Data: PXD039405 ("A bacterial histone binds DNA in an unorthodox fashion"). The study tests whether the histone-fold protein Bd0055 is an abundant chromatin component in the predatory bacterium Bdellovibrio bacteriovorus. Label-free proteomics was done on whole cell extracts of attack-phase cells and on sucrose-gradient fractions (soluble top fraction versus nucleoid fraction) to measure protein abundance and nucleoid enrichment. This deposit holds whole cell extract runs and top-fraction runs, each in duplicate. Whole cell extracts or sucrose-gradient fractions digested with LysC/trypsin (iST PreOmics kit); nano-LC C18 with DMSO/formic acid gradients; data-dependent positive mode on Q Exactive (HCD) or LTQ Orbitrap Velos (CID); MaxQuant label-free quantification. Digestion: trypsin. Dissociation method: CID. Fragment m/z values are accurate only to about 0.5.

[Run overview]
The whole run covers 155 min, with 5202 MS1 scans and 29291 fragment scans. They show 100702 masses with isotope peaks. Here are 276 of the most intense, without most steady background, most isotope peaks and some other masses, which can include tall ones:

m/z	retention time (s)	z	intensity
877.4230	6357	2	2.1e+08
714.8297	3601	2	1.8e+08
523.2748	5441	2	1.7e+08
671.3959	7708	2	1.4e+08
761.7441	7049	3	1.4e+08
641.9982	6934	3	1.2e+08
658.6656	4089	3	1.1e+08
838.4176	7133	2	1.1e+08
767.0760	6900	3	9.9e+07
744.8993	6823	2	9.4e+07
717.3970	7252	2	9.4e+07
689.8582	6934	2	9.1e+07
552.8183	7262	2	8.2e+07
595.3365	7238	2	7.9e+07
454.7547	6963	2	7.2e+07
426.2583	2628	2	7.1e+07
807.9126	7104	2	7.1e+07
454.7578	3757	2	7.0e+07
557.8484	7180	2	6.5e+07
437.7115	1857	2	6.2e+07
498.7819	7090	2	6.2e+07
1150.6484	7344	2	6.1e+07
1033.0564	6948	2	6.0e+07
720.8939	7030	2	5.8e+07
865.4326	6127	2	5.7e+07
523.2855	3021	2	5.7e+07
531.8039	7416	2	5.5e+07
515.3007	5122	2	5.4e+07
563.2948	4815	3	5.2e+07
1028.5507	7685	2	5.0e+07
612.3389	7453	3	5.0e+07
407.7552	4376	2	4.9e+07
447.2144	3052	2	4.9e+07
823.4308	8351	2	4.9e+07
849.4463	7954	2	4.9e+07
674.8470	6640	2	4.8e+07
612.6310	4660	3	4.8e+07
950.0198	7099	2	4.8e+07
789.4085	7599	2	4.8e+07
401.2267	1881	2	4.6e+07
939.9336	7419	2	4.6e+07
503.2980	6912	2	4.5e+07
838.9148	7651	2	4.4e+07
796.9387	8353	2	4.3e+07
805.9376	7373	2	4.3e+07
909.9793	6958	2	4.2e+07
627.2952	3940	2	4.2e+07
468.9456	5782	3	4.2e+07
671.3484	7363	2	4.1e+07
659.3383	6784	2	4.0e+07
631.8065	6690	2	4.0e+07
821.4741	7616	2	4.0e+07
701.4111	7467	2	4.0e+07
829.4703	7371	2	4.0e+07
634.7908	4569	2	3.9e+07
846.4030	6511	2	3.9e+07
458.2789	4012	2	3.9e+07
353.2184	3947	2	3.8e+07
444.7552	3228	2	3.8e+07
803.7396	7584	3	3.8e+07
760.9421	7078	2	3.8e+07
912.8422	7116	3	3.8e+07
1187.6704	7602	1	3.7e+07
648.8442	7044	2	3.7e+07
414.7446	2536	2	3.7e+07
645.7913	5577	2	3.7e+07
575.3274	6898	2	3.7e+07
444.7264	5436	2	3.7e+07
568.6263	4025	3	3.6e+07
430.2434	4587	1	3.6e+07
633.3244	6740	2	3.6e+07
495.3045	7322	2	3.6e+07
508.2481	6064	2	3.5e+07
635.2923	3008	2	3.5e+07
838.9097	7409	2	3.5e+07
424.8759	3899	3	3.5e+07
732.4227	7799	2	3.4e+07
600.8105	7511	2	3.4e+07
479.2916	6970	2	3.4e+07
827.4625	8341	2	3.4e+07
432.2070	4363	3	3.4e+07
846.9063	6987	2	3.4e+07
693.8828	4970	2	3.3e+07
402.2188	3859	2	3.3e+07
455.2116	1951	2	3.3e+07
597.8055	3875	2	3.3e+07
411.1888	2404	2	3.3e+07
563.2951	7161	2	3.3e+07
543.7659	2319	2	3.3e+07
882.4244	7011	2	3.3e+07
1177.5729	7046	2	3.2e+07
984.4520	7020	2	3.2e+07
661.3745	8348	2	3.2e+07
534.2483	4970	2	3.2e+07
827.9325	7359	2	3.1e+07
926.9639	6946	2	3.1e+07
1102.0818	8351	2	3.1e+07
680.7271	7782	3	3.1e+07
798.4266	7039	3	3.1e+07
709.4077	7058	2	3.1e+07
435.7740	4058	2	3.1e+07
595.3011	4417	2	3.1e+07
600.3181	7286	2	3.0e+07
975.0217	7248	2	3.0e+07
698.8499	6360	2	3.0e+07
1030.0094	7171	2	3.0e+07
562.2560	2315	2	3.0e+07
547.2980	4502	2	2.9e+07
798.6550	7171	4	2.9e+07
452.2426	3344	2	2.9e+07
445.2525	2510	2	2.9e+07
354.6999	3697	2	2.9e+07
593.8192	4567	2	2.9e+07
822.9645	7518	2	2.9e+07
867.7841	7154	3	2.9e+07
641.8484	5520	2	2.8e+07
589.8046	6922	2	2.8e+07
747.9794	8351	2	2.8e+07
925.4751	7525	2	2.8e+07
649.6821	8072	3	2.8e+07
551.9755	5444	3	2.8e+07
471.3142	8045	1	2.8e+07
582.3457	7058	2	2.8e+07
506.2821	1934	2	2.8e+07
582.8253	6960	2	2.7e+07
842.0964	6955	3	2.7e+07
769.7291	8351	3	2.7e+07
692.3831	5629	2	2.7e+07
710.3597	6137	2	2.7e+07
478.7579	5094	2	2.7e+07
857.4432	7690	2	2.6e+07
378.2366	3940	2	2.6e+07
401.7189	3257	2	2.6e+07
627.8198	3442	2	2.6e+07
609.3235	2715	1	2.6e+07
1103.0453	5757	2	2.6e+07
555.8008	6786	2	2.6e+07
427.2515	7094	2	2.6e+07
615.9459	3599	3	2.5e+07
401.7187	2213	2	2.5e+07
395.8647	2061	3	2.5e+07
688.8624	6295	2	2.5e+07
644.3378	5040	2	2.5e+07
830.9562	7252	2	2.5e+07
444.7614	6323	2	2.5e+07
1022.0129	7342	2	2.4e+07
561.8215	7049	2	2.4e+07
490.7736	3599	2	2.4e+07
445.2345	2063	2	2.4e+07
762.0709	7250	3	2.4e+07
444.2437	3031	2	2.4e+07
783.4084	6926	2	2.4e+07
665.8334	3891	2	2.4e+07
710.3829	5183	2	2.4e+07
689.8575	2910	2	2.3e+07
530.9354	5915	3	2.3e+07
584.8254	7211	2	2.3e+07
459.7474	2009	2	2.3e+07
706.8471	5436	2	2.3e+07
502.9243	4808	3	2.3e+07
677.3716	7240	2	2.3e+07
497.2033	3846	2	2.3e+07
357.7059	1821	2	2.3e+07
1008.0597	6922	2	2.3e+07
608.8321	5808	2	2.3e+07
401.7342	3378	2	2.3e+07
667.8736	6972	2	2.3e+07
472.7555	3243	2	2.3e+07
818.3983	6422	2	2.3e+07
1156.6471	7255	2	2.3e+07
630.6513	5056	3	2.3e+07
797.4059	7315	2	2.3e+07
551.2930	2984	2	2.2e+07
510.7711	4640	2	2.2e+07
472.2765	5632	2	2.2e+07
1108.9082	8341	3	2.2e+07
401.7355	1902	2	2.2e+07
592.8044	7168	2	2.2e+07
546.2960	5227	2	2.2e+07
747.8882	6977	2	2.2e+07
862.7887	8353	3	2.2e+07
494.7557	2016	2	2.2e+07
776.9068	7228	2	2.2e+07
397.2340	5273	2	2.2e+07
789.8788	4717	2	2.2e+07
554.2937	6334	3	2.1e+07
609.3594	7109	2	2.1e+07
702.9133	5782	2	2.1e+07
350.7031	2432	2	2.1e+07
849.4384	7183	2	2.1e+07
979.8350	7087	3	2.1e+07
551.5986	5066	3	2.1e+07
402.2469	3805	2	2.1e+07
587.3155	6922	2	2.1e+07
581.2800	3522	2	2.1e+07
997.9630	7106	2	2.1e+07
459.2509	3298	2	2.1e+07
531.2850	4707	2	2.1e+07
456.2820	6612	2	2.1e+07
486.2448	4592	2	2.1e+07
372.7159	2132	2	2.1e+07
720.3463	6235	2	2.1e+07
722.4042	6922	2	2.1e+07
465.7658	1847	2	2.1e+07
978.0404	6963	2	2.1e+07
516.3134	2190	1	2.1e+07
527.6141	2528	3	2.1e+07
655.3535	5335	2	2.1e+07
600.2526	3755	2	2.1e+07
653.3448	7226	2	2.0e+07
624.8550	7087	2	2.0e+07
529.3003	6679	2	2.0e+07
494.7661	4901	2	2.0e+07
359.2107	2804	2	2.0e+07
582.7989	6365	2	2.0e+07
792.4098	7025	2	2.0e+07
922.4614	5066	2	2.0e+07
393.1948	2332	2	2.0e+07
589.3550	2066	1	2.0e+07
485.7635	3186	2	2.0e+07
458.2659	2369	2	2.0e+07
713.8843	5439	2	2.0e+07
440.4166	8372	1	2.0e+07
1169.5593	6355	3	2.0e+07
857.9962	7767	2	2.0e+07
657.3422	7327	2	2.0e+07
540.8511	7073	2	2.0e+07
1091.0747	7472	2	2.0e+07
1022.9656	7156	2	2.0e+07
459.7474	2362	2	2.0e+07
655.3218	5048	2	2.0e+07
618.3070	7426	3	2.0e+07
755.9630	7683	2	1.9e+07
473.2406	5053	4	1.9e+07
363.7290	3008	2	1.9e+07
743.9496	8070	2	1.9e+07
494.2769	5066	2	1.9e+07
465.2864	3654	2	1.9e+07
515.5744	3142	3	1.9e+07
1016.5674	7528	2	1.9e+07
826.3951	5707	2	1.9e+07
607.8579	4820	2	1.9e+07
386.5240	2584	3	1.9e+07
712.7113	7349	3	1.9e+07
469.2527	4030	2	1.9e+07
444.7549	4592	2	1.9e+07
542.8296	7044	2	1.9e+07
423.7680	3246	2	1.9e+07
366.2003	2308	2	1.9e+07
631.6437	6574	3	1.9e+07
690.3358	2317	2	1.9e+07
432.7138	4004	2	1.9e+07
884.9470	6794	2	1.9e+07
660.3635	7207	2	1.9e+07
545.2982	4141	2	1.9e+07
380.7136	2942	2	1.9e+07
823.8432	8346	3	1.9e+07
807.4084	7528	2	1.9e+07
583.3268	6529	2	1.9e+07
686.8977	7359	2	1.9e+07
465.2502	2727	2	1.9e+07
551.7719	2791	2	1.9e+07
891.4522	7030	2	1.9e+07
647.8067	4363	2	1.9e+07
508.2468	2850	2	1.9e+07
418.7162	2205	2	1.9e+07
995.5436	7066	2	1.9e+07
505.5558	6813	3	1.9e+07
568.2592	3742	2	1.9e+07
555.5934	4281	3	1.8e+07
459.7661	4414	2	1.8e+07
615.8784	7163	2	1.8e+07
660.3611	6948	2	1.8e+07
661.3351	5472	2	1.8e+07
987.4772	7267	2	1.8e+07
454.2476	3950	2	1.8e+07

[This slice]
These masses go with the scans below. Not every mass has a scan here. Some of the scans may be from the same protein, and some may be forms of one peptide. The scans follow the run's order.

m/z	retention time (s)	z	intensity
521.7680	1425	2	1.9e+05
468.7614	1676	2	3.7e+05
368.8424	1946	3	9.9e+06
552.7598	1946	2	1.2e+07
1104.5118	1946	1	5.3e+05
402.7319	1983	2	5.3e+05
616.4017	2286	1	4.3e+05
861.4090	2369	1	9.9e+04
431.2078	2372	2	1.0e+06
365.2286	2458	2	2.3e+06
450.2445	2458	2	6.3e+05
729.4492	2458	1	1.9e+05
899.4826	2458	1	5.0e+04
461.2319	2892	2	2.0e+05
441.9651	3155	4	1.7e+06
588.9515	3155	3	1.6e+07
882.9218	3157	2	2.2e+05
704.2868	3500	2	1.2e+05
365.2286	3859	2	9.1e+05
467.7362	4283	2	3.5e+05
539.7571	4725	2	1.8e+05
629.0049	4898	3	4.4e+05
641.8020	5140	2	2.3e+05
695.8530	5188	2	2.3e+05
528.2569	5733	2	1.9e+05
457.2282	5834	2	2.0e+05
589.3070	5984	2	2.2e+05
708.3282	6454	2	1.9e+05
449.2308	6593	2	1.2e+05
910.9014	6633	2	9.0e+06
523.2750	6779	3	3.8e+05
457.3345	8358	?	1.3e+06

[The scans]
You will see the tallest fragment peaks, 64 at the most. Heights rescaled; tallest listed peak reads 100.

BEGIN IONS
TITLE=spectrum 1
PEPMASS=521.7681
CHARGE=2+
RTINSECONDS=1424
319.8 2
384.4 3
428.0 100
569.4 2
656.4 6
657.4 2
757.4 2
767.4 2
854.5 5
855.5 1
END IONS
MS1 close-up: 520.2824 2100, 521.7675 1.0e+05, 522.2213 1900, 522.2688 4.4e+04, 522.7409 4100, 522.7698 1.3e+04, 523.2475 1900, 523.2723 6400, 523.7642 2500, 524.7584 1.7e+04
Peaks accounted for: 569.4 y5; 656.4 y6; 757.4 y7; 854.5 y8; 428.0 y8 2+; 657.4 y6 13C; 855.5 y8 13C
Rank 1: TSPTSASHVR (prob. 90%)
Protein: Threonylcarbamoyl-AMP synthase (Bd0344, Q6MQW0)

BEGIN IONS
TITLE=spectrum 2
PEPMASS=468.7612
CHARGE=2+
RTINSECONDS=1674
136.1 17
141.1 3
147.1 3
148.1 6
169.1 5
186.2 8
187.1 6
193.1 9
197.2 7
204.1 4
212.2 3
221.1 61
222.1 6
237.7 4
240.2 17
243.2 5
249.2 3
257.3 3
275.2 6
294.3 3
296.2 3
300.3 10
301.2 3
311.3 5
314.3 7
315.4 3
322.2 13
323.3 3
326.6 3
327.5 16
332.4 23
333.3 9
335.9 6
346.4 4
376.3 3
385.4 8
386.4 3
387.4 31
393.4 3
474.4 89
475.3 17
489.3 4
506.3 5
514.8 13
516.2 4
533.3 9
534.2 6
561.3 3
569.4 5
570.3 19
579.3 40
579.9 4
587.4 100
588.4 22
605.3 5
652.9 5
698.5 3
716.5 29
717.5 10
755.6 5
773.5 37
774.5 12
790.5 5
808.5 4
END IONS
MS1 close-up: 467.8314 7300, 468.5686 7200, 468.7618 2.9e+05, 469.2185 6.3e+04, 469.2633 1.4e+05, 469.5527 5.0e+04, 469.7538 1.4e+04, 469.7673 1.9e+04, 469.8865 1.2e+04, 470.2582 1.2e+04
Peaks accounted for: 147.1 y1; 204.1 y2; 275.2 y3; 474.4 y5; 587.4 y6; 790.5 b8; 186.2 y2-H2O; 570.3 y6-NH3; 516.2 b5-H2O; 322.2 a3; 475.3 y5 13C; 588.4 y6 13C
Rank 1: FDSLAKAGK (prob. 75%)
Protein: Uncharacterized protein YbdD (ybdD, P0AAS9, Escherichia coli), if the peptide is right

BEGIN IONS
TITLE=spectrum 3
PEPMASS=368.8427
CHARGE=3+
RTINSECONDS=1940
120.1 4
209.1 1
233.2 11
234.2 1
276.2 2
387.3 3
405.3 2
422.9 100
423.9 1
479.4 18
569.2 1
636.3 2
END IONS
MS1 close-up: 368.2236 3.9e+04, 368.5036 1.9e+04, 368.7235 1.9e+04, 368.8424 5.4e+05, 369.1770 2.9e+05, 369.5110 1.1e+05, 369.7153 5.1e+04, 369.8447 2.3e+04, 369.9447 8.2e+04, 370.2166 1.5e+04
Peaks accounted for: 276.2 y2; 405.3 y3; 636.3 y5; 422.9 y7 2+; 479.4 y8 2+; 233.2 a2
Rank 1: FLAHC[Carbamidomethyl]AEEK (prob. 99%)
Protein: Iron-containing redox enzyme family protein (Bd2464, Q6MKD5)

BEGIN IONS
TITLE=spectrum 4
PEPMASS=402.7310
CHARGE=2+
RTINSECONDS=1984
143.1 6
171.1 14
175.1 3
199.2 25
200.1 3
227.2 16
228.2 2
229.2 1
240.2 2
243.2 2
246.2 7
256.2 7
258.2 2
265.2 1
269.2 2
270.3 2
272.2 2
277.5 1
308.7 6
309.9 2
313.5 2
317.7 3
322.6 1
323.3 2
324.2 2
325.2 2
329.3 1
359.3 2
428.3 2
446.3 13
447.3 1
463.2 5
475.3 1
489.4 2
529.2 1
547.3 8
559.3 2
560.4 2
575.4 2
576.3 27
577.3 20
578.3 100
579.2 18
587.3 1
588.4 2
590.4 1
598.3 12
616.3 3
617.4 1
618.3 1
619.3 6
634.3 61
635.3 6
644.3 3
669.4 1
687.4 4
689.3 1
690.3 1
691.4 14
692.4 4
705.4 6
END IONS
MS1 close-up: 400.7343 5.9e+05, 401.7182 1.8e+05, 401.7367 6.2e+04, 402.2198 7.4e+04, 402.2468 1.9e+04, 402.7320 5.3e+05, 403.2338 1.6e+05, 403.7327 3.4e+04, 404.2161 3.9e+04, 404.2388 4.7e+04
Peaks accounted for: 175.1 y1; 246.2 y2; 446.3 y4; 547.3 y5; 634.3 y6; 317.7 y6 2+; 705.4 y7; 171.1 b2; 258.2 b3; 616.3 y6-H2O; 687.4 y7-H2O; 143.1 a2; 447.3 y4 13C; 617.4 y6-H2O 13C; 635.3 y6 13C
Rank 1: VASTSLAR (prob. 99%)
Protein: Protein-glutamate methylesterase/protein-glutamine glutaminase (cheB, P62635)

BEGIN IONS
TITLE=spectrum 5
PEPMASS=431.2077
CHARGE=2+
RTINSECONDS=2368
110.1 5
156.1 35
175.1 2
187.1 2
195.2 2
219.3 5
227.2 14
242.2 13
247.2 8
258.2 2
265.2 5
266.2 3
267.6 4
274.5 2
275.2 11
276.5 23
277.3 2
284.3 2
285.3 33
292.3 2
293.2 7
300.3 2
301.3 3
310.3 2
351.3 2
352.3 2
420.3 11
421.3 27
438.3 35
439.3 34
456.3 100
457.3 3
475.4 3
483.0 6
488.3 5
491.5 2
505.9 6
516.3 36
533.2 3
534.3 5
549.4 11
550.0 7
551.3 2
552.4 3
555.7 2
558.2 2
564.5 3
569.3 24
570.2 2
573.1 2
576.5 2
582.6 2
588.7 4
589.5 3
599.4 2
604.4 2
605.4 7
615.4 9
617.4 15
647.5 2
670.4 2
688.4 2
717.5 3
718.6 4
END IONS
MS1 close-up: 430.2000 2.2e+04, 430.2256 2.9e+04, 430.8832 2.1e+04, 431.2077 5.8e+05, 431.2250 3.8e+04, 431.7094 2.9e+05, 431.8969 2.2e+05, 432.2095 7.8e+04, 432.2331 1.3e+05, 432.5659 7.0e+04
Peaks accounted for: 156.1 y1; 227.2 y2; 456.3 y4; 569.3 y5; 285.3 y5 2+; 293.2 b2; 534.3 b4; 551.3 y5-H2O; 552.4 y5-NH3; 275.2 b2-H2O; 516.3 b4-H2O; 617.4 b5-H2O; 265.2 a2; 110.1 immonium H; 457.3 y4 13C; 570.2 y5 13C
Rank 1: EYIQTAH (prob. 98%)
Protein: ADP-heptose synthase (rfaE, Q6MPW9)

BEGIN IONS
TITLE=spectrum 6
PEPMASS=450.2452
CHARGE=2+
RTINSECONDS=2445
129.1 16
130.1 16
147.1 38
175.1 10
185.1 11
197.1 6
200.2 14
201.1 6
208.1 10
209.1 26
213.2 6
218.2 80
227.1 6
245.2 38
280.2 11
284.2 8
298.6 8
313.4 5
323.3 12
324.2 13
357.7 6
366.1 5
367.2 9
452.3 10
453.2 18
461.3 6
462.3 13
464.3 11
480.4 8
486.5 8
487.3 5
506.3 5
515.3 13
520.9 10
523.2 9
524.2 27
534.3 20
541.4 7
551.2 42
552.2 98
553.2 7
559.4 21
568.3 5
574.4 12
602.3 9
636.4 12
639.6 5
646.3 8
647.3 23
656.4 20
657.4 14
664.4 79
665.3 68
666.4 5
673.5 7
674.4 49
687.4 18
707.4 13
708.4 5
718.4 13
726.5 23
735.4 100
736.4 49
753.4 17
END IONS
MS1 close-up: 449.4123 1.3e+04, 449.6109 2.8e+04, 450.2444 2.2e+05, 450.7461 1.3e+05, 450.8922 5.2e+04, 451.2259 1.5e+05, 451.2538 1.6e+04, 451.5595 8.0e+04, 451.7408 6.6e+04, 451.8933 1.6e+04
Peaks accounted for: 147.1 y1; 218.2 y2; 515.3 y5; 602.3 y6; 673.5 y7; 227.1 b2; 753.4 b8; 129.1 y1-H2O; 130.1 y1-NH3; 200.2 y2-H2O; 656.4 y7-NH3; 209.1 b2-H2O; 280.2 b3-H2O; 367.2 b4-H2O; 480.4 b5-H2O; 664.4 b7-H2O; 735.4 b8-H2O; 736.4 b8-H2O 13C
Rank 1: EPASIPSAK (prob. 85%); else QPDEVLAK (prob. 10%)
Protein: Uncharacterized protein (Bd0481, Q6MQI5)

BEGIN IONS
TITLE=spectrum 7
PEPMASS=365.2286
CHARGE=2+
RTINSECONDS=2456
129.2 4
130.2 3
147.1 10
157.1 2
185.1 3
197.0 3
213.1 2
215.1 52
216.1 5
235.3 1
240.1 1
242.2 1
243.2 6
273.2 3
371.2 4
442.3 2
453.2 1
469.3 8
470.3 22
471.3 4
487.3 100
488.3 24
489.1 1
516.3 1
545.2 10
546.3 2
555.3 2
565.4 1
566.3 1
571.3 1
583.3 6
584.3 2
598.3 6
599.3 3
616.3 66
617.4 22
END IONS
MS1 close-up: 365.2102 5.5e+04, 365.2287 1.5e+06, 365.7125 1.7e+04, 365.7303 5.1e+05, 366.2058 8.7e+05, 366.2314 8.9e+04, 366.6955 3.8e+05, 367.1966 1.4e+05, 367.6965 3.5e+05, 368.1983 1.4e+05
Peaks accounted for: 147.1 y1; 488.3 y4; 545.2 y5; 273.2 y5 2+; 616.3 y6; 185.1 b2; 583.3 b6; 129.2 y1-H2O; 243.2 y2-NH3; 598.3 y6-H2O; 470.3 b5 or y4-H2O; 546.3 y5 13C; 584.3 b6 13C; 617.4 y6 13C
Rank 1: IAGDLLK (prob. 90%)
Protein: Protein-glutamate methylesterase/protein-glutamine glutaminase (cheB, P62635)

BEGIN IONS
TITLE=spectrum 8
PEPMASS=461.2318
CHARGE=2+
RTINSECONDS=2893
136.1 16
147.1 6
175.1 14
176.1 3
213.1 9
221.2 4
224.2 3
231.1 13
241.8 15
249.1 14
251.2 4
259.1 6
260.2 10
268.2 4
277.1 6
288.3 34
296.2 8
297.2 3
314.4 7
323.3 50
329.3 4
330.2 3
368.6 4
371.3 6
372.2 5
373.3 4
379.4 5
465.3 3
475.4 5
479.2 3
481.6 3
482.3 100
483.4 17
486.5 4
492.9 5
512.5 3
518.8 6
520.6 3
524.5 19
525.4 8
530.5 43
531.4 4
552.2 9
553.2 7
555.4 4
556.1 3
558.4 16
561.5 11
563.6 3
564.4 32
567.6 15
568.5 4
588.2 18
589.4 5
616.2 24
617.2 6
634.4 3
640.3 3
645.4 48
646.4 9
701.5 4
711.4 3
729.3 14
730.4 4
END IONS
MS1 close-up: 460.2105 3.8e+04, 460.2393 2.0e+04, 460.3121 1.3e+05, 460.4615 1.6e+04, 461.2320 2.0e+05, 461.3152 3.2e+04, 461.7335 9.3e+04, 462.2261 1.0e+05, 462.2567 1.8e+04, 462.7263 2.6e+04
Peaks accounted for: 175.1 y1; 288.3 y2; 482.3 y4; 241.8 y4 2+; 645.4 y5; 323.3 y5 2+; 277.1 b2; 634.4 b5; 465.3 y4-NH3; 259.1 b2-H2O; 479.2 b4-H2O; 616.2 b5-H2O; 729.3 b6-H2O; 249.1 a2; 136.1 immonium Y; 483.4 y4 13C; 617.2 b5-H2O 13C; 646.4 y5 13C; 730.4 b6-H2O 13C
Rank 1: EFYGHLR (prob. 55%)
Protein: Threonylcarbamoyl-AMP synthase (Bd0344, Q6MQW0), if the peptide is right

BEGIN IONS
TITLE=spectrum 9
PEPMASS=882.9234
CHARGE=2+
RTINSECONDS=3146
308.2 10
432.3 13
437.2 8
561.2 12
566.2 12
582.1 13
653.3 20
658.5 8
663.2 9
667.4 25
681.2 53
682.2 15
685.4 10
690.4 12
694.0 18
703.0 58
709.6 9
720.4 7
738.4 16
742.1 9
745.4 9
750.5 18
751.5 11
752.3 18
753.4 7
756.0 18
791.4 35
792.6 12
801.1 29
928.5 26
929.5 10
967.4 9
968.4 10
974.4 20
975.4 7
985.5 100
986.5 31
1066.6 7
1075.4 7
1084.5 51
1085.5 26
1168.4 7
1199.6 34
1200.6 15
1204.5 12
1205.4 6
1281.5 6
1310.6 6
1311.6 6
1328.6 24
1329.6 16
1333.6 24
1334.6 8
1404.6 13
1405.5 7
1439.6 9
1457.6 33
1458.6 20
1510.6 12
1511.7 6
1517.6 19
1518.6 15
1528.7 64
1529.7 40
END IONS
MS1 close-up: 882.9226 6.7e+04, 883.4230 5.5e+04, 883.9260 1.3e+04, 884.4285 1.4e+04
Peaks accounted for: 432.3 y4; 561.2 y5; 690.4 y6; 791.4 y7; 928.5 y8; 985.5 y9; 1084.5 y10; 1199.6 y11; 1328.6 y12; 1457.6 y13; 1528.7 y14; 308.2 b3; 437.2 b4; 566.2 b5; 681.2 b6; 974.4 b9; 1075.4 b10; 1204.5 b11; 1333.6 b12; 667.4 b12 2+; 1404.6 b13; 703.0 b13 2+; 1517.6 b14; 967.4 y9-H2O; 968.4 y9-NH3; 1066.6 y10-H2O; 1310.6 y12-H2O; 1311.6 y12-NH3; 1439.6 y13-H2O; 720.4 y13-H2O 2+; 1510.6 y14-H2O; 756.0 y14-H2O 2+; 663.2 b6-H2O; 653.3 a6; 752.3 a7; 682.2 b6 13C; 929.5 y8 13C; 975.4 b9 13C; 986.5 y9 13C; 1085.5 y10 13C; 1200.6 y11 13C; 1205.4 b11 13C; 1329.6 y12 13C; 1334.6 b12 13C; 1405.5 b13 13C; 1458.6 y13 13C; 1518.6 b14 13C; 1529.7 y14 13C
Rank 1: VHAEEDVGHTEEALTK (prob. 99%)
Protein: Iron-containing redox enzyme family protein (Bd2464, Q6MKD5)

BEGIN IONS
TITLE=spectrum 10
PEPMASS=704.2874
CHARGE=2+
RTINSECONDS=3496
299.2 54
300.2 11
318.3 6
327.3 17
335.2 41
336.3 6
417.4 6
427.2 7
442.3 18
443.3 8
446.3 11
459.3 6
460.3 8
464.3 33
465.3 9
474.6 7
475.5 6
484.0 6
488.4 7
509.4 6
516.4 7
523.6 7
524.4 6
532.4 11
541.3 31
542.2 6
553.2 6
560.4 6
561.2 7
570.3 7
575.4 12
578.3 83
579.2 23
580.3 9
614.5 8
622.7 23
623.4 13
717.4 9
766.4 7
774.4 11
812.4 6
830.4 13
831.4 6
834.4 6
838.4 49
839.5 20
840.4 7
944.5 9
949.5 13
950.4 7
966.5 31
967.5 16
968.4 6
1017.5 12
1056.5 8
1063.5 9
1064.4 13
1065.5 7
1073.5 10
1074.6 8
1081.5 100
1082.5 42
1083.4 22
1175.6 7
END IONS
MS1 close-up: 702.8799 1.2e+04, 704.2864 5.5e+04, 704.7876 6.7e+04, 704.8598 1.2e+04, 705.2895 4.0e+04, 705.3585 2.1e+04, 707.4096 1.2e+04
Peaks accounted for: 335.2 y2; 464.3 y3; 578.3 y4; 838.4 y6; 966.5 y7; 484.0 y7 2+; 1081.5 y8; 541.3 y8 2+; 622.7 y9 2+; 327.3 b2; 442.3 b3; 570.3 b4; 717.4 b5; 830.4 b6; 944.5 b7; 1073.5 b8; 318.3 y2-NH3; 446.3 y3-H2O; 561.2 y4-NH3; 949.5 y7-NH3; 1063.5 y8-H2O; 1064.4 y8-NH3; 532.4 y8-H2O 2+; 553.2 b4-NH3; 812.4 b6-H2O; 1056.5 b8-NH3; 299.2 a2; 465.3 y3 13C; 579.2 y4 13C; 831.4 b6 13C; 839.5 y6 13C; 950.4 y7-NH3 13C; 967.5 y7 13C; 1065.5 y8-NH3 13C; 1074.6 b8 13C; 1082.5 y8 13C
Rank 1: YYDQM[Oxidation]LNEC[Carbamidomethyl]R (prob. 99%)
Protein: Iron-containing redox enzyme family protein (Bd2464, Q6MKD5)

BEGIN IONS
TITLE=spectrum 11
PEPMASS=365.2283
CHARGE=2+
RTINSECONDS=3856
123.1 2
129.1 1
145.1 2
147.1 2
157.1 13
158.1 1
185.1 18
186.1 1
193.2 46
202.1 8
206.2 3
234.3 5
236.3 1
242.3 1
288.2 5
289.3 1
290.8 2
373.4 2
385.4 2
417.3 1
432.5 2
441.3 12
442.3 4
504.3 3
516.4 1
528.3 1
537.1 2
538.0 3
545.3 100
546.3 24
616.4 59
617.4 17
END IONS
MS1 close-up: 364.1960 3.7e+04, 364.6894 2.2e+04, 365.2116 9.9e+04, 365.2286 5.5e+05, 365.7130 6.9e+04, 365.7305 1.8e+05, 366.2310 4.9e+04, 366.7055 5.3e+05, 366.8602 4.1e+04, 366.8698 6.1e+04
Same precursor as scan 7, but 23 min later. Recurring here: scan 7's b2, y1, y5 and y6.
Peaks accounted for: 147.1 y1; 545.3 y5; 616.4 y6; 185.1 b2; 157.1 a2; 546.3 y5 13C; 617.4 y6 13C
Rank 1: IAGDLLK (prob. 85%); else IAGLEVK (prob. 5%)
Protein: Protein-glutamate methylesterase/protein-glutamine glutaminase (cheB, P62635)

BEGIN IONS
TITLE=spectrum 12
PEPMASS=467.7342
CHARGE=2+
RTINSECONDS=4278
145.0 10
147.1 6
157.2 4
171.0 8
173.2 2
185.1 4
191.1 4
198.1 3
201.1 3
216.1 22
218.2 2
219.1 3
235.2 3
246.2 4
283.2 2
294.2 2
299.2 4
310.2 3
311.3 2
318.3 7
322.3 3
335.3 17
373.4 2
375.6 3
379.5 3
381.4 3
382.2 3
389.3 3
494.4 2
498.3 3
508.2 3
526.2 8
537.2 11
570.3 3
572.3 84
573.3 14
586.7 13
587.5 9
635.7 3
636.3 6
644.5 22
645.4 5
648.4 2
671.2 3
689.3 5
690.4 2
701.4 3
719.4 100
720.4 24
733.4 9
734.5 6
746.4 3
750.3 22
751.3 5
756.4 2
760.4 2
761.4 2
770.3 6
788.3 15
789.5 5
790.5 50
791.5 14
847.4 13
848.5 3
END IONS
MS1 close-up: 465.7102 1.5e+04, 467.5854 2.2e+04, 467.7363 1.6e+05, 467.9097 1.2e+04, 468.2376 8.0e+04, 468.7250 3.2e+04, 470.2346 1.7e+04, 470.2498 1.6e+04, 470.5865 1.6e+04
Peaks accounted for: 147.1 y1; 246.2 y2; 572.3 y4; 719.4 y5; 790.5 y6; 847.4 y7; 145.0 b2; 216.1 b3; 526.2 b5; 689.3 b6; 788.3 b7; 701.4 y5-H2O; 198.1 b3-H2O; 508.2 b5-H2O; 770.3 b7-H2O; 760.4 a7; 573.3 y4 13C; 690.4 b6 13C; 720.4 y5 13C; 789.5 b7 13C; 791.5 y6 13C; 848.5 y7 13C
Rank 1: SGAFYYVK (prob. 90%)
Protein: Protein-glutamate methylesterase/protein-glutamine glutaminase (cheB, P62635)

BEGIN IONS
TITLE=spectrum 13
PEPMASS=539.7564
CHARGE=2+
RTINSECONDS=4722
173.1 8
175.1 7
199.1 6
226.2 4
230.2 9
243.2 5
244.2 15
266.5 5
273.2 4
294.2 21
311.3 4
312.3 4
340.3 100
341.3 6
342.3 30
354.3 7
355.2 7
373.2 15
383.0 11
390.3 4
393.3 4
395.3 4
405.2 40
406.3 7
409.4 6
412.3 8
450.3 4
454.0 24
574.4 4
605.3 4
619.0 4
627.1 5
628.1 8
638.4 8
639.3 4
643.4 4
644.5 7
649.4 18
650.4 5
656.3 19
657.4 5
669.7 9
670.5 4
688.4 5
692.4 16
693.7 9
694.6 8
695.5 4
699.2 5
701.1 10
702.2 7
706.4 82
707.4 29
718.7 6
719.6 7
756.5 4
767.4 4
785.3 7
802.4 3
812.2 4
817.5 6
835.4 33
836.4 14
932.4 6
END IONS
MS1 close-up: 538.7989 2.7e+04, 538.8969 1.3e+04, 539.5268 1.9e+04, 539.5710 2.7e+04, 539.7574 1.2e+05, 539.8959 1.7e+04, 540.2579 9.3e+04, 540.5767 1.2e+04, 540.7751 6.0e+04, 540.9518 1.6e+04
Peaks accounted for: 294.2 y2; 649.4 y5; 706.4 y6; 835.4 y7; 454.0 y8 2+; 173.1 b2; 244.2 b3; 373.2 b4; 656.3 b7; 785.3 b8; 932.4 b9; 405.2 y3-H2O; 688.4 y6-H2O; 817.5 y7-H2O; 226.2 b3-H2O; 412.3 b5-H2O; 638.4 b7-H2O; 767.4 b8-H2O; 406.3 y3-H2O 13C; 639.3 b7-H2O 13C; 650.4 y5 13C; 657.4 b7 13C; 707.4 y6 13C; 836.4 y7 13C
Rank 1: DGAEGLLEM[Oxidation]K (prob. 99%)
Protein: Protein-glutamate methylesterase/protein-glutamine glutaminase (cheB, P62635)

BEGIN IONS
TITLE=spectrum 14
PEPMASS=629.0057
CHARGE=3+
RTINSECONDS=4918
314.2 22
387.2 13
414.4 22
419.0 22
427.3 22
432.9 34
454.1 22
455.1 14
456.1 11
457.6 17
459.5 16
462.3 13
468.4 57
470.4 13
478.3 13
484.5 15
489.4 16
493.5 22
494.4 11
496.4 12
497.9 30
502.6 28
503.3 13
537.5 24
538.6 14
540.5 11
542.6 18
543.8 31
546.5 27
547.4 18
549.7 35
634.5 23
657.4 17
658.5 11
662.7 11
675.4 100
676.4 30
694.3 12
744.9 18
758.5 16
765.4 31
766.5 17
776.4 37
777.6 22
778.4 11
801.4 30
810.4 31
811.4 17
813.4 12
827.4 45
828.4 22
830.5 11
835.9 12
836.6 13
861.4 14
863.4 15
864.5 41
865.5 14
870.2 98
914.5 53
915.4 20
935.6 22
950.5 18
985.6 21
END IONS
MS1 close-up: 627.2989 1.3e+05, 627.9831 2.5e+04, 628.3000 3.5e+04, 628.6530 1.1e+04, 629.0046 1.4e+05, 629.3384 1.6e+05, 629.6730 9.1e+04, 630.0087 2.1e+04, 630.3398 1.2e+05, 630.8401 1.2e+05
Peaks accounted for: 675.4 y7; 776.4 y8; 863.4 y9; 950.5 y10; 694.3 b6; 765.4 b7; 864.5 b8; 935.6 b9; 468.4 b9 2+; 634.5 b13 2+; 813.4 b17 2+; 870.2 b18 2+; 314.2 y3-NH3; 676.4 y7 13C; 766.5 b7 13C; 777.6 y8 13C; 865.5 b8 13C
Rank 1: TTHQLLAVASSTGGTEALK (prob. 50%); else TTHQLIAVASSTGGTEALK (prob. 50%)
Protein: Protein-glutamate methylesterase/protein-glutamine glutaminase (cheB, P62635)

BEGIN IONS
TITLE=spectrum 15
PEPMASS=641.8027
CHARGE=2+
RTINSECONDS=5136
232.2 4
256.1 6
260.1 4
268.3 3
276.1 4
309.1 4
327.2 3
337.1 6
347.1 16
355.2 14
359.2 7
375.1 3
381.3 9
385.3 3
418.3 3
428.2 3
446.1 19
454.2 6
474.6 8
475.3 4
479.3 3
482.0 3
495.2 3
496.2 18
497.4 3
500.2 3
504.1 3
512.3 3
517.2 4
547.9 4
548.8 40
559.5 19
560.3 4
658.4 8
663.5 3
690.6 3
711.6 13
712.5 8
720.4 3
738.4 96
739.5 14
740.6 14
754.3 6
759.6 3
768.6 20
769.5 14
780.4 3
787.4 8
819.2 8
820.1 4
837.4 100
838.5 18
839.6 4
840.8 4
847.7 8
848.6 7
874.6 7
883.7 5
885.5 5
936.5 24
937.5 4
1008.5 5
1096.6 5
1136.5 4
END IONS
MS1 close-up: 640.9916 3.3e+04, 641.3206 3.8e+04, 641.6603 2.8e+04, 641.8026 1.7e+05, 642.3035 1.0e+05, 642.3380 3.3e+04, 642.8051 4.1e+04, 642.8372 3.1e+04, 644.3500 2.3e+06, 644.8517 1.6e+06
Peaks accounted for: 381.3 y3; 496.2 y4; 738.4 y6; 837.4 y7; 936.5 y8; 1096.6 y9; 548.8 y9 2+; 347.1 b3; 446.1 b4; 658.4 b6; 787.4 b7; 1136.5 b10; 479.3 y4-NH3; 720.4 y6-H2O; 428.2 b4-H2O; 517.2 a5; 497.4 y4 13C; 739.5 y6 13C; 838.5 y7 13C; 937.5 y8 13C
Rank 1: ADC[Carbamidomethyl]VVIEDYAK (prob. 99%)
Protein: ADP-heptose synthase (rfaE, Q6MPW9)

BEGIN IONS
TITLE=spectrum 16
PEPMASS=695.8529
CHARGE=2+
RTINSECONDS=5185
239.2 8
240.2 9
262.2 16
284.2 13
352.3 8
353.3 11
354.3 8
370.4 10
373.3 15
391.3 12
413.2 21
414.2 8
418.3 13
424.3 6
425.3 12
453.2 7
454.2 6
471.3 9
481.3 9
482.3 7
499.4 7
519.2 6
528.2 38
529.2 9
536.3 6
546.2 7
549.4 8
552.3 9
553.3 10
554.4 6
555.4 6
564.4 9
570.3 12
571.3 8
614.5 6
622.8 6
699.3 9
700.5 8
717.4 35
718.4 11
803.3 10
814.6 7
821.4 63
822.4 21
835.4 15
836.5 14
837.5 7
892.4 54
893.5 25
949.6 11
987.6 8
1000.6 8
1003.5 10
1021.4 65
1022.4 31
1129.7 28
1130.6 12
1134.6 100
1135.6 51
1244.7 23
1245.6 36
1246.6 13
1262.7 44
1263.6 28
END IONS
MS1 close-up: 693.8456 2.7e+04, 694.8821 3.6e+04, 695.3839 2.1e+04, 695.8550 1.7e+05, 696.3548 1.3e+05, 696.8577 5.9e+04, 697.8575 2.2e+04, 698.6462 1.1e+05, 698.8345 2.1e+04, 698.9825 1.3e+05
Peaks accounted for: 262.2 y2; 391.3 y3; 821.4 y6; 892.4 y7; 1021.4 y8; 1134.6 y9; 1262.7 y10; 370.4 b3; 499.4 b4; 570.3 b5; 717.4 b6; 814.6 b7; 1000.6 b8; 1129.7 b9; 1244.7 b10; 373.3 y3-H2O; 1003.5 y8-H2O; 1245.6 y10-NH3; 239.2 b2-H2O; 240.2 b2-NH3; 352.3 b3-H2O; 353.3 b3-NH3; 481.3 b4-H2O; 552.3 b5-H2O; 553.3 b5-NH3; 699.3 b6-H2O; 471.3 a4; 718.4 b6 13C; 822.4 y6 13C; 893.5 y7 13C; 1022.4 y8 13C; 1130.6 b9 13C; 1135.6 y9 13C; 1246.6 y10-NH3 13C; 1263.6 y10 13C
Rank 1: KQIEAFPWEDK (prob. 99%)
Protein: Iron-containing redox enzyme family protein (Bd2464, Q6MKD5)

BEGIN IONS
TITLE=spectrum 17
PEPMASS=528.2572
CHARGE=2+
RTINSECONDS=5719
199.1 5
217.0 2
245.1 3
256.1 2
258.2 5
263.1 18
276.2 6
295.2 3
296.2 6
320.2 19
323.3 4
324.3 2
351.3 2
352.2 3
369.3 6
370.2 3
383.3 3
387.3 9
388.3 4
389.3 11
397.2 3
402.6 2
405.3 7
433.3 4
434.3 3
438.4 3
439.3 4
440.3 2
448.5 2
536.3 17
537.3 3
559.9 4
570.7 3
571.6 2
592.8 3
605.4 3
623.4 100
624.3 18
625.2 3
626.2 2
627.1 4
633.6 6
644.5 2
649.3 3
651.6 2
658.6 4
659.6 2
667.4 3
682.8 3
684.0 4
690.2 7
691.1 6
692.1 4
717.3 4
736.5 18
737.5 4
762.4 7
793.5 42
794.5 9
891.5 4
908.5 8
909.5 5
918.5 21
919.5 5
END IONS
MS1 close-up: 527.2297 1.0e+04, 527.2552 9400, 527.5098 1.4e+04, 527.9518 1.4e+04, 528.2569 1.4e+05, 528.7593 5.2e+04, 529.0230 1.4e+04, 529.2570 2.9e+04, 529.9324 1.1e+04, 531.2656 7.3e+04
Peaks accounted for: 276.2 y2; 389.3 y3; 536.3 y4; 623.4 y5; 736.5 y6; 793.5 y7; 908.5 y8; 263.1 b2; 320.2 b3; 433.3 b4; 667.4 b6; 909.5 b8; 258.2 y2-H2O; 605.4 y5-H2O; 245.1 b2-H2O; 649.3 b6-H2O; 762.4 b7-H2O; 405.3 a4; 537.3 y4 13C; 624.3 y5 13C; 737.5 y6 13C; 794.5 y7 13C
Rank 1: M[Oxidation]DGISFLEK (prob. 99%)
Protein: Protein-glutamate methylesterase/protein-glutamine glutaminase (cheB, P62635)

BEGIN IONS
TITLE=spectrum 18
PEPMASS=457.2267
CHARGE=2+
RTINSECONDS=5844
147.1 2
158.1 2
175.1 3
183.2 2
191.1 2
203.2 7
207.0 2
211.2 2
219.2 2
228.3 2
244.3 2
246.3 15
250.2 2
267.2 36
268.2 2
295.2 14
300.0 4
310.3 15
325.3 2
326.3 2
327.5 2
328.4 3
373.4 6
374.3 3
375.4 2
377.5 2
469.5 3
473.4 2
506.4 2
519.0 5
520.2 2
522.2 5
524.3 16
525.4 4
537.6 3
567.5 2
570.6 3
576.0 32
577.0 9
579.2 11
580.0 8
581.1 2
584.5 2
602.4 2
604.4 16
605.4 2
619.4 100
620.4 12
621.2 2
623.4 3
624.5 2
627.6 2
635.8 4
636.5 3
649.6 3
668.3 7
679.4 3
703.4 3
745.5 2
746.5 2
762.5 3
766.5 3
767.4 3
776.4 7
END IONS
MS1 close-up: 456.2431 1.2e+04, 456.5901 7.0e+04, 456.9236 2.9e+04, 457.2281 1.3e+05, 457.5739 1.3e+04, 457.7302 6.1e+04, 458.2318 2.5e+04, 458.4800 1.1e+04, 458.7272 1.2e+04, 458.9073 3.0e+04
Peaks accounted for: 147.1 y1; 246.3 y2; 619.4 y5; 310.3 y5 2+; 766.5 y6; 295.2 b2; 668.3 b5; 267.2 a2; 620.4 y5 13C
Rank 1: M[Oxidation]FPFEVK (prob. 99%)
Protein: Protein-glutamate methylesterase/protein-glutamine glutaminase (cheB, P62635)

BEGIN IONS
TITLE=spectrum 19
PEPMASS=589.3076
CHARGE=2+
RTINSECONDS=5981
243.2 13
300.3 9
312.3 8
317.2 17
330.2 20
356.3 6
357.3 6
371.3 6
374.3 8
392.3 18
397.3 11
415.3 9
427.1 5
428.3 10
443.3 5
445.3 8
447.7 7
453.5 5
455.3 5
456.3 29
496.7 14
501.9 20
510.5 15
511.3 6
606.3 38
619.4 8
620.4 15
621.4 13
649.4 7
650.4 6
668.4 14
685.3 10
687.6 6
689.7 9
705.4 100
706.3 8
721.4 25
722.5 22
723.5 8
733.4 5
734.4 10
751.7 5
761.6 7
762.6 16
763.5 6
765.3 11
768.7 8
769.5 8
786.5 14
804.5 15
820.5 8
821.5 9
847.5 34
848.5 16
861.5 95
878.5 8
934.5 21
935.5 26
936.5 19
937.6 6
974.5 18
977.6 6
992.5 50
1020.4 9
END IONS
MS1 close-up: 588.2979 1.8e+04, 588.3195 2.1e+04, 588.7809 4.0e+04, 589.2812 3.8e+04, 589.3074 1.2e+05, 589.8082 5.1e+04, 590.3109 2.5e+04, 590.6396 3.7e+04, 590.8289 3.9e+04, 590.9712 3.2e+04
Peaks accounted for: 392.3 y4; 606.3 y6; 705.4 y7; 804.5 y8; 861.5 y9; 992.5 y10; 496.7 y10 2+; 685.3 b7; 786.5 b8; 974.5 b10; 356.3 b4-H2O; 455.3 b5-H2O; 456.3 b5-NH3; 668.4 b7-NH3; 445.3 a5; 317.2 b3 or y3-H2O; 374.3 b4 or y4-H2O; 706.3 y7 13C
Rank 1: NAMGVVLTGMGK (prob. 99%)
Protein: Protein-glutamate methylesterase/protein-glutamine glutaminase (cheB, P62635)

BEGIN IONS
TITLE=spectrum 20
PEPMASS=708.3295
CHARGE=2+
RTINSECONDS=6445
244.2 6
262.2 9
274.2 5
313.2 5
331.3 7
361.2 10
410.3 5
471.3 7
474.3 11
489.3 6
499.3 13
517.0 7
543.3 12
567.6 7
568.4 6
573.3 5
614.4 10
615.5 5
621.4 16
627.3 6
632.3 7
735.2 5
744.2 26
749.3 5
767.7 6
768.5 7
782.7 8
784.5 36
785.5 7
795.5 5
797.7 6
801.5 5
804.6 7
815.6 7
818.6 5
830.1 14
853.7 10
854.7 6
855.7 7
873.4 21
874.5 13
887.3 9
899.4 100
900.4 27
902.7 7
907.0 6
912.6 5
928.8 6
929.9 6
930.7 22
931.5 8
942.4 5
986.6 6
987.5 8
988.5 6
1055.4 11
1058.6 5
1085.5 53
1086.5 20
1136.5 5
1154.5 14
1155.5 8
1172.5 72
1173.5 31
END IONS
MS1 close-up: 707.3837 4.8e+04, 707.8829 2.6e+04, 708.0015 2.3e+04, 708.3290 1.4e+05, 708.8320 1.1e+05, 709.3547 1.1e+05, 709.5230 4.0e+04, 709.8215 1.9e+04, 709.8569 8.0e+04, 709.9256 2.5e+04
Peaks accounted for: 262.2 y2; 361.2 y3; 474.3 y4; 621.4 y5; 784.5 y6; 899.4 y7; 1085.5 y8; 543.3 y8 2+; 1172.5 y9; 331.3 b4; 632.3 b6; 795.5 b7; 942.4 b8; 1055.4 b9; 1154.5 b10; 313.2 b4-H2O; 499.3 b5-H2O; 1136.5 b10-H2O; 489.3 a5; 785.5 y6 13C; 900.4 y7 13C; 1086.5 y8 13C; 1173.5 y9 13C
Rank 1: SGVSWDYM[Oxidation]IVDK (prob. 99%)
Protein: ADP-heptose synthase (rfaE, Q6MPW9)

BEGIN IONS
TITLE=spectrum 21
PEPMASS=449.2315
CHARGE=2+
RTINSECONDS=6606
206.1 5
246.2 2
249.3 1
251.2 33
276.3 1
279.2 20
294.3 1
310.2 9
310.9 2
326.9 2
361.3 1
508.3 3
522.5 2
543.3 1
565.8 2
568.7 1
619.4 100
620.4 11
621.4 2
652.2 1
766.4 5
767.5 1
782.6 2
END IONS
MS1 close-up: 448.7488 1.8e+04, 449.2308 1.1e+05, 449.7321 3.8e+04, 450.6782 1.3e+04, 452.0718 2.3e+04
Against scan 18, this peptide measures about 15.99 Da lighter. Recurring here: that scan's y2, y5, y5 2+ and y6. Shifted by that mass: that scan's b2 to 279.2.
Peaks accounted for: 246.2 y2; 619.4 y5; 310.2 y5 2+; 766.4 y6; 279.2 b2; 251.2 a2; 620.4 y5 13C; 767.5 y6 13C
Rank 1: MFPFEVK (prob. 99%)
Protein: Protein-glutamate methylesterase/protein-glutamine glutaminase (cheB, P62635)

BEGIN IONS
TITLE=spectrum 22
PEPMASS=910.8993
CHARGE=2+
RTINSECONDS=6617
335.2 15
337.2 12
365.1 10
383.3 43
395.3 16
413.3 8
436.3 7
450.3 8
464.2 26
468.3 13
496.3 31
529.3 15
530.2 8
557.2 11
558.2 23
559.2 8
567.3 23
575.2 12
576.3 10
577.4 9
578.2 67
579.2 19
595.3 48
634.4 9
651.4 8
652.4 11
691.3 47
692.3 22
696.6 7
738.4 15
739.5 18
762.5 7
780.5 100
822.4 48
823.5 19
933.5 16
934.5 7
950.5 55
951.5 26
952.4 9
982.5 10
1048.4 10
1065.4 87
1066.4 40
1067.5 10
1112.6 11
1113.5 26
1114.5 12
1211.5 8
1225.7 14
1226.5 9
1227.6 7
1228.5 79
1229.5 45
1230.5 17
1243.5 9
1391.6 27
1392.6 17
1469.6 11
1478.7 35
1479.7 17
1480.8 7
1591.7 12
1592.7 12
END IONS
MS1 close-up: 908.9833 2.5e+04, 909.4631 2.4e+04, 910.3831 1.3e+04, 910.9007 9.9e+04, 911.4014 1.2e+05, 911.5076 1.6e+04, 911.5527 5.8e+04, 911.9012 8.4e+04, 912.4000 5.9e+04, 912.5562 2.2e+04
Against scan 10, the neutral mass is about 413.22 Da heavier. Recurring here: that scan's y2, y3 and y4. Moved by the same mass: that scan's b6 to 1243.5 (b10 here).
Peaks accounted for: 335.2 y2; 464.2 y3; 578.2 y4; 691.3 y5; 822.4 y6; 950.5 y7; 1065.4 y8; 1228.5 y9; 1391.6 y10; 696.6 y10 2+; 1478.7 y11; 1591.7 y12; 1243.5 b10; 933.5 y7-NH3; 1048.4 y8-NH3; 1211.5 y9-NH3; 413.3 b4-NH3; 575.2 b5-H2O; 738.4 b6-H2O; 982.5 b8-NH3; 1112.6 b9-H2O; 1113.5 b9-NH3; 1469.6 b12-NH3; 579.2 y4 13C; 692.3 y5 13C; 823.5 y6 13C; 934.5 y7-NH3 13C; 951.5 y7 13C; 1066.4 y8 13C; 1114.5 b9-NH3 13C; 1229.5 y9 13C; 1392.6 y10 13C; 1479.7 y11 13C; 1592.7 y12 13C
Rank 1: QTLSYYDQMLNEC[Carbamidomethyl]R (prob. 99%)
Protein: Iron-containing redox enzyme family protein (Bd2464, Q6MKD5)

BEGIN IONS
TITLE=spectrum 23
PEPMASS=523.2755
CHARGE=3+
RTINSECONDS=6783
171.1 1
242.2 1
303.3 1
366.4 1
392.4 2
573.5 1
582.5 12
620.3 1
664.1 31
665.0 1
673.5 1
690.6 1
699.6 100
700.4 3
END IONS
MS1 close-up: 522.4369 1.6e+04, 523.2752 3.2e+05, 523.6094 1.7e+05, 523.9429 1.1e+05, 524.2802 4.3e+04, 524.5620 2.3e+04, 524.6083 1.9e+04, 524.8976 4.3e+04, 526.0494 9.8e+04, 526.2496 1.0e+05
Peaks accounted for: 582.5 y9 2+; 664.1 y10 2+; 699.6 y11 2+
Rank 1: GLAYEFIEQVDKR (prob. 90%)
Protein: Threonylcarbamoyl-AMP synthase (Bd0344, Q6MQW0)

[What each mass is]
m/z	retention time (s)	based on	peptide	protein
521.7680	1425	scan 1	TSPTSASHVR	Threonylcarbamoyl-AMP synthase (Q6MQW0)
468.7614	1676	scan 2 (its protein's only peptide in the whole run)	FDSLAKAGK (uncertain)	ybdD, if the peptide is right (rests on one peptide)
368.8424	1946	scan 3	FLAHC[Carbamidomethyl]AEEK	Iron-containing redox enzyme family protein (Q6MKD5)
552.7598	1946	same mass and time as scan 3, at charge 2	FLAHC[Carbamidomethyl]AEEK	Iron-containing redox enzyme family protein (Q6MKD5)
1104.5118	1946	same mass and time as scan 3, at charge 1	FLAHC[Carbamidomethyl]AEEK	Iron-containing redox enzyme family protein (Q6MKD5)
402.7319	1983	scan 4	VASTSLAR	cheB
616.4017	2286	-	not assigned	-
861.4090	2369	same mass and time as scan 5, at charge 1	EYIQTAH	rfaE
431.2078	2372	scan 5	EYIQTAH	rfaE
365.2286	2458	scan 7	IAGDLLK	cheB
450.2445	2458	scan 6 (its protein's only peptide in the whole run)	EPASIPSAK	Uncharacterized protein (Q6MQI5) (rests on one peptide)
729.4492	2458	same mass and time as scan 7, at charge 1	IAGDLLK	cheB
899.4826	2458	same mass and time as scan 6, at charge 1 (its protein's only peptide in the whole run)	EPASIPSAK	Uncharacterized protein (Q6MQI5) (rests on one peptide)
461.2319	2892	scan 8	EFYGHLR (uncertain)	Threonylcarbamoyl-AMP synthase (Q6MQW0), if the peptide is right
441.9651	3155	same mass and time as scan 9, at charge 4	VHAEEDVGHTEEALTK	Iron-containing redox enzyme family protein (Q6MKD5)
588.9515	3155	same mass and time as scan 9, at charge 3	VHAEEDVGHTEEALTK	Iron-containing redox enzyme family protein (Q6MKD5)
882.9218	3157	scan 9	VHAEEDVGHTEEALTK	Iron-containing redox enzyme family protein (Q6MKD5)
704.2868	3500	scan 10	YYDQM[Oxidation]LNEC[Carbamidomethyl]R	Iron-containing redox enzyme family protein (Q6MKD5)
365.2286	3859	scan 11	IAGDLLK	cheB
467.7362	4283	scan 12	SGAFYYVK	cheB
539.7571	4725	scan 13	DGAEGLLEM[Oxidation]K	cheB
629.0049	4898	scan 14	TTHQLLAVASSTGGTEALK (I or L uncertain)	cheB
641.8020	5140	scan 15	ADC[Carbamidomethyl]VVIEDYAK	rfaE
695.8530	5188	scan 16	KQIEAFPWEDK	Iron-containing redox enzyme family protein (Q6MKD5)
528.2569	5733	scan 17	M[Oxidation]DGISFLEK	cheB
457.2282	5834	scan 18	M[Oxidation]FPFEVK	cheB
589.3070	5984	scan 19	NAMGVVLTGMGK	cheB
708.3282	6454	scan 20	SGVSWDYM[Oxidation]IVDK	rfaE
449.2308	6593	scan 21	MFPFEVK	cheB
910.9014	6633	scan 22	QTLSYYDQMLNEC[Carbamidomethyl]R	Iron-containing redox enzyme family protein (Q6MKD5)
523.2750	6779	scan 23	GLAYEFIEQVDKR	Threonylcarbamoyl-AMP synthase (Q6MQW0)
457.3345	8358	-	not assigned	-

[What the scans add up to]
- Scans 1 and 23: 2 peptides of Threonylcarbamoyl-AMP synthase (Bd0344, Q6MQW0). These scans cover residues 142-151 and 208-220 of its 338 residues. Scan 8 may belong here too.
- Scans 3, 9, 10, 16 and 22: 5 peptides of Iron-containing redox enzyme family protein (Bd2464, Q6MKD5). These scans cover residues 20-30, 69-77, 158-173 and 191-204 of its 215 residues.
- Scans 4, 7, 11, 12, 13, 14, 17, 18, 19 and 21: 8 peptides of Protein-glutamate methylesterase/protein-glutamine glutaminase (cheB, P62635). These scans cover residues 63-71, 153-179, 213-219, 246-253, 281-302 and 340-346 of its 354 residues.
- Scans 5, 15 and 20: 3 peptides of ADP-heptose synthase (rfaE, Q6MPW9). These scans cover residues 105-116, 163-173 and 336-342 of its 342 residues.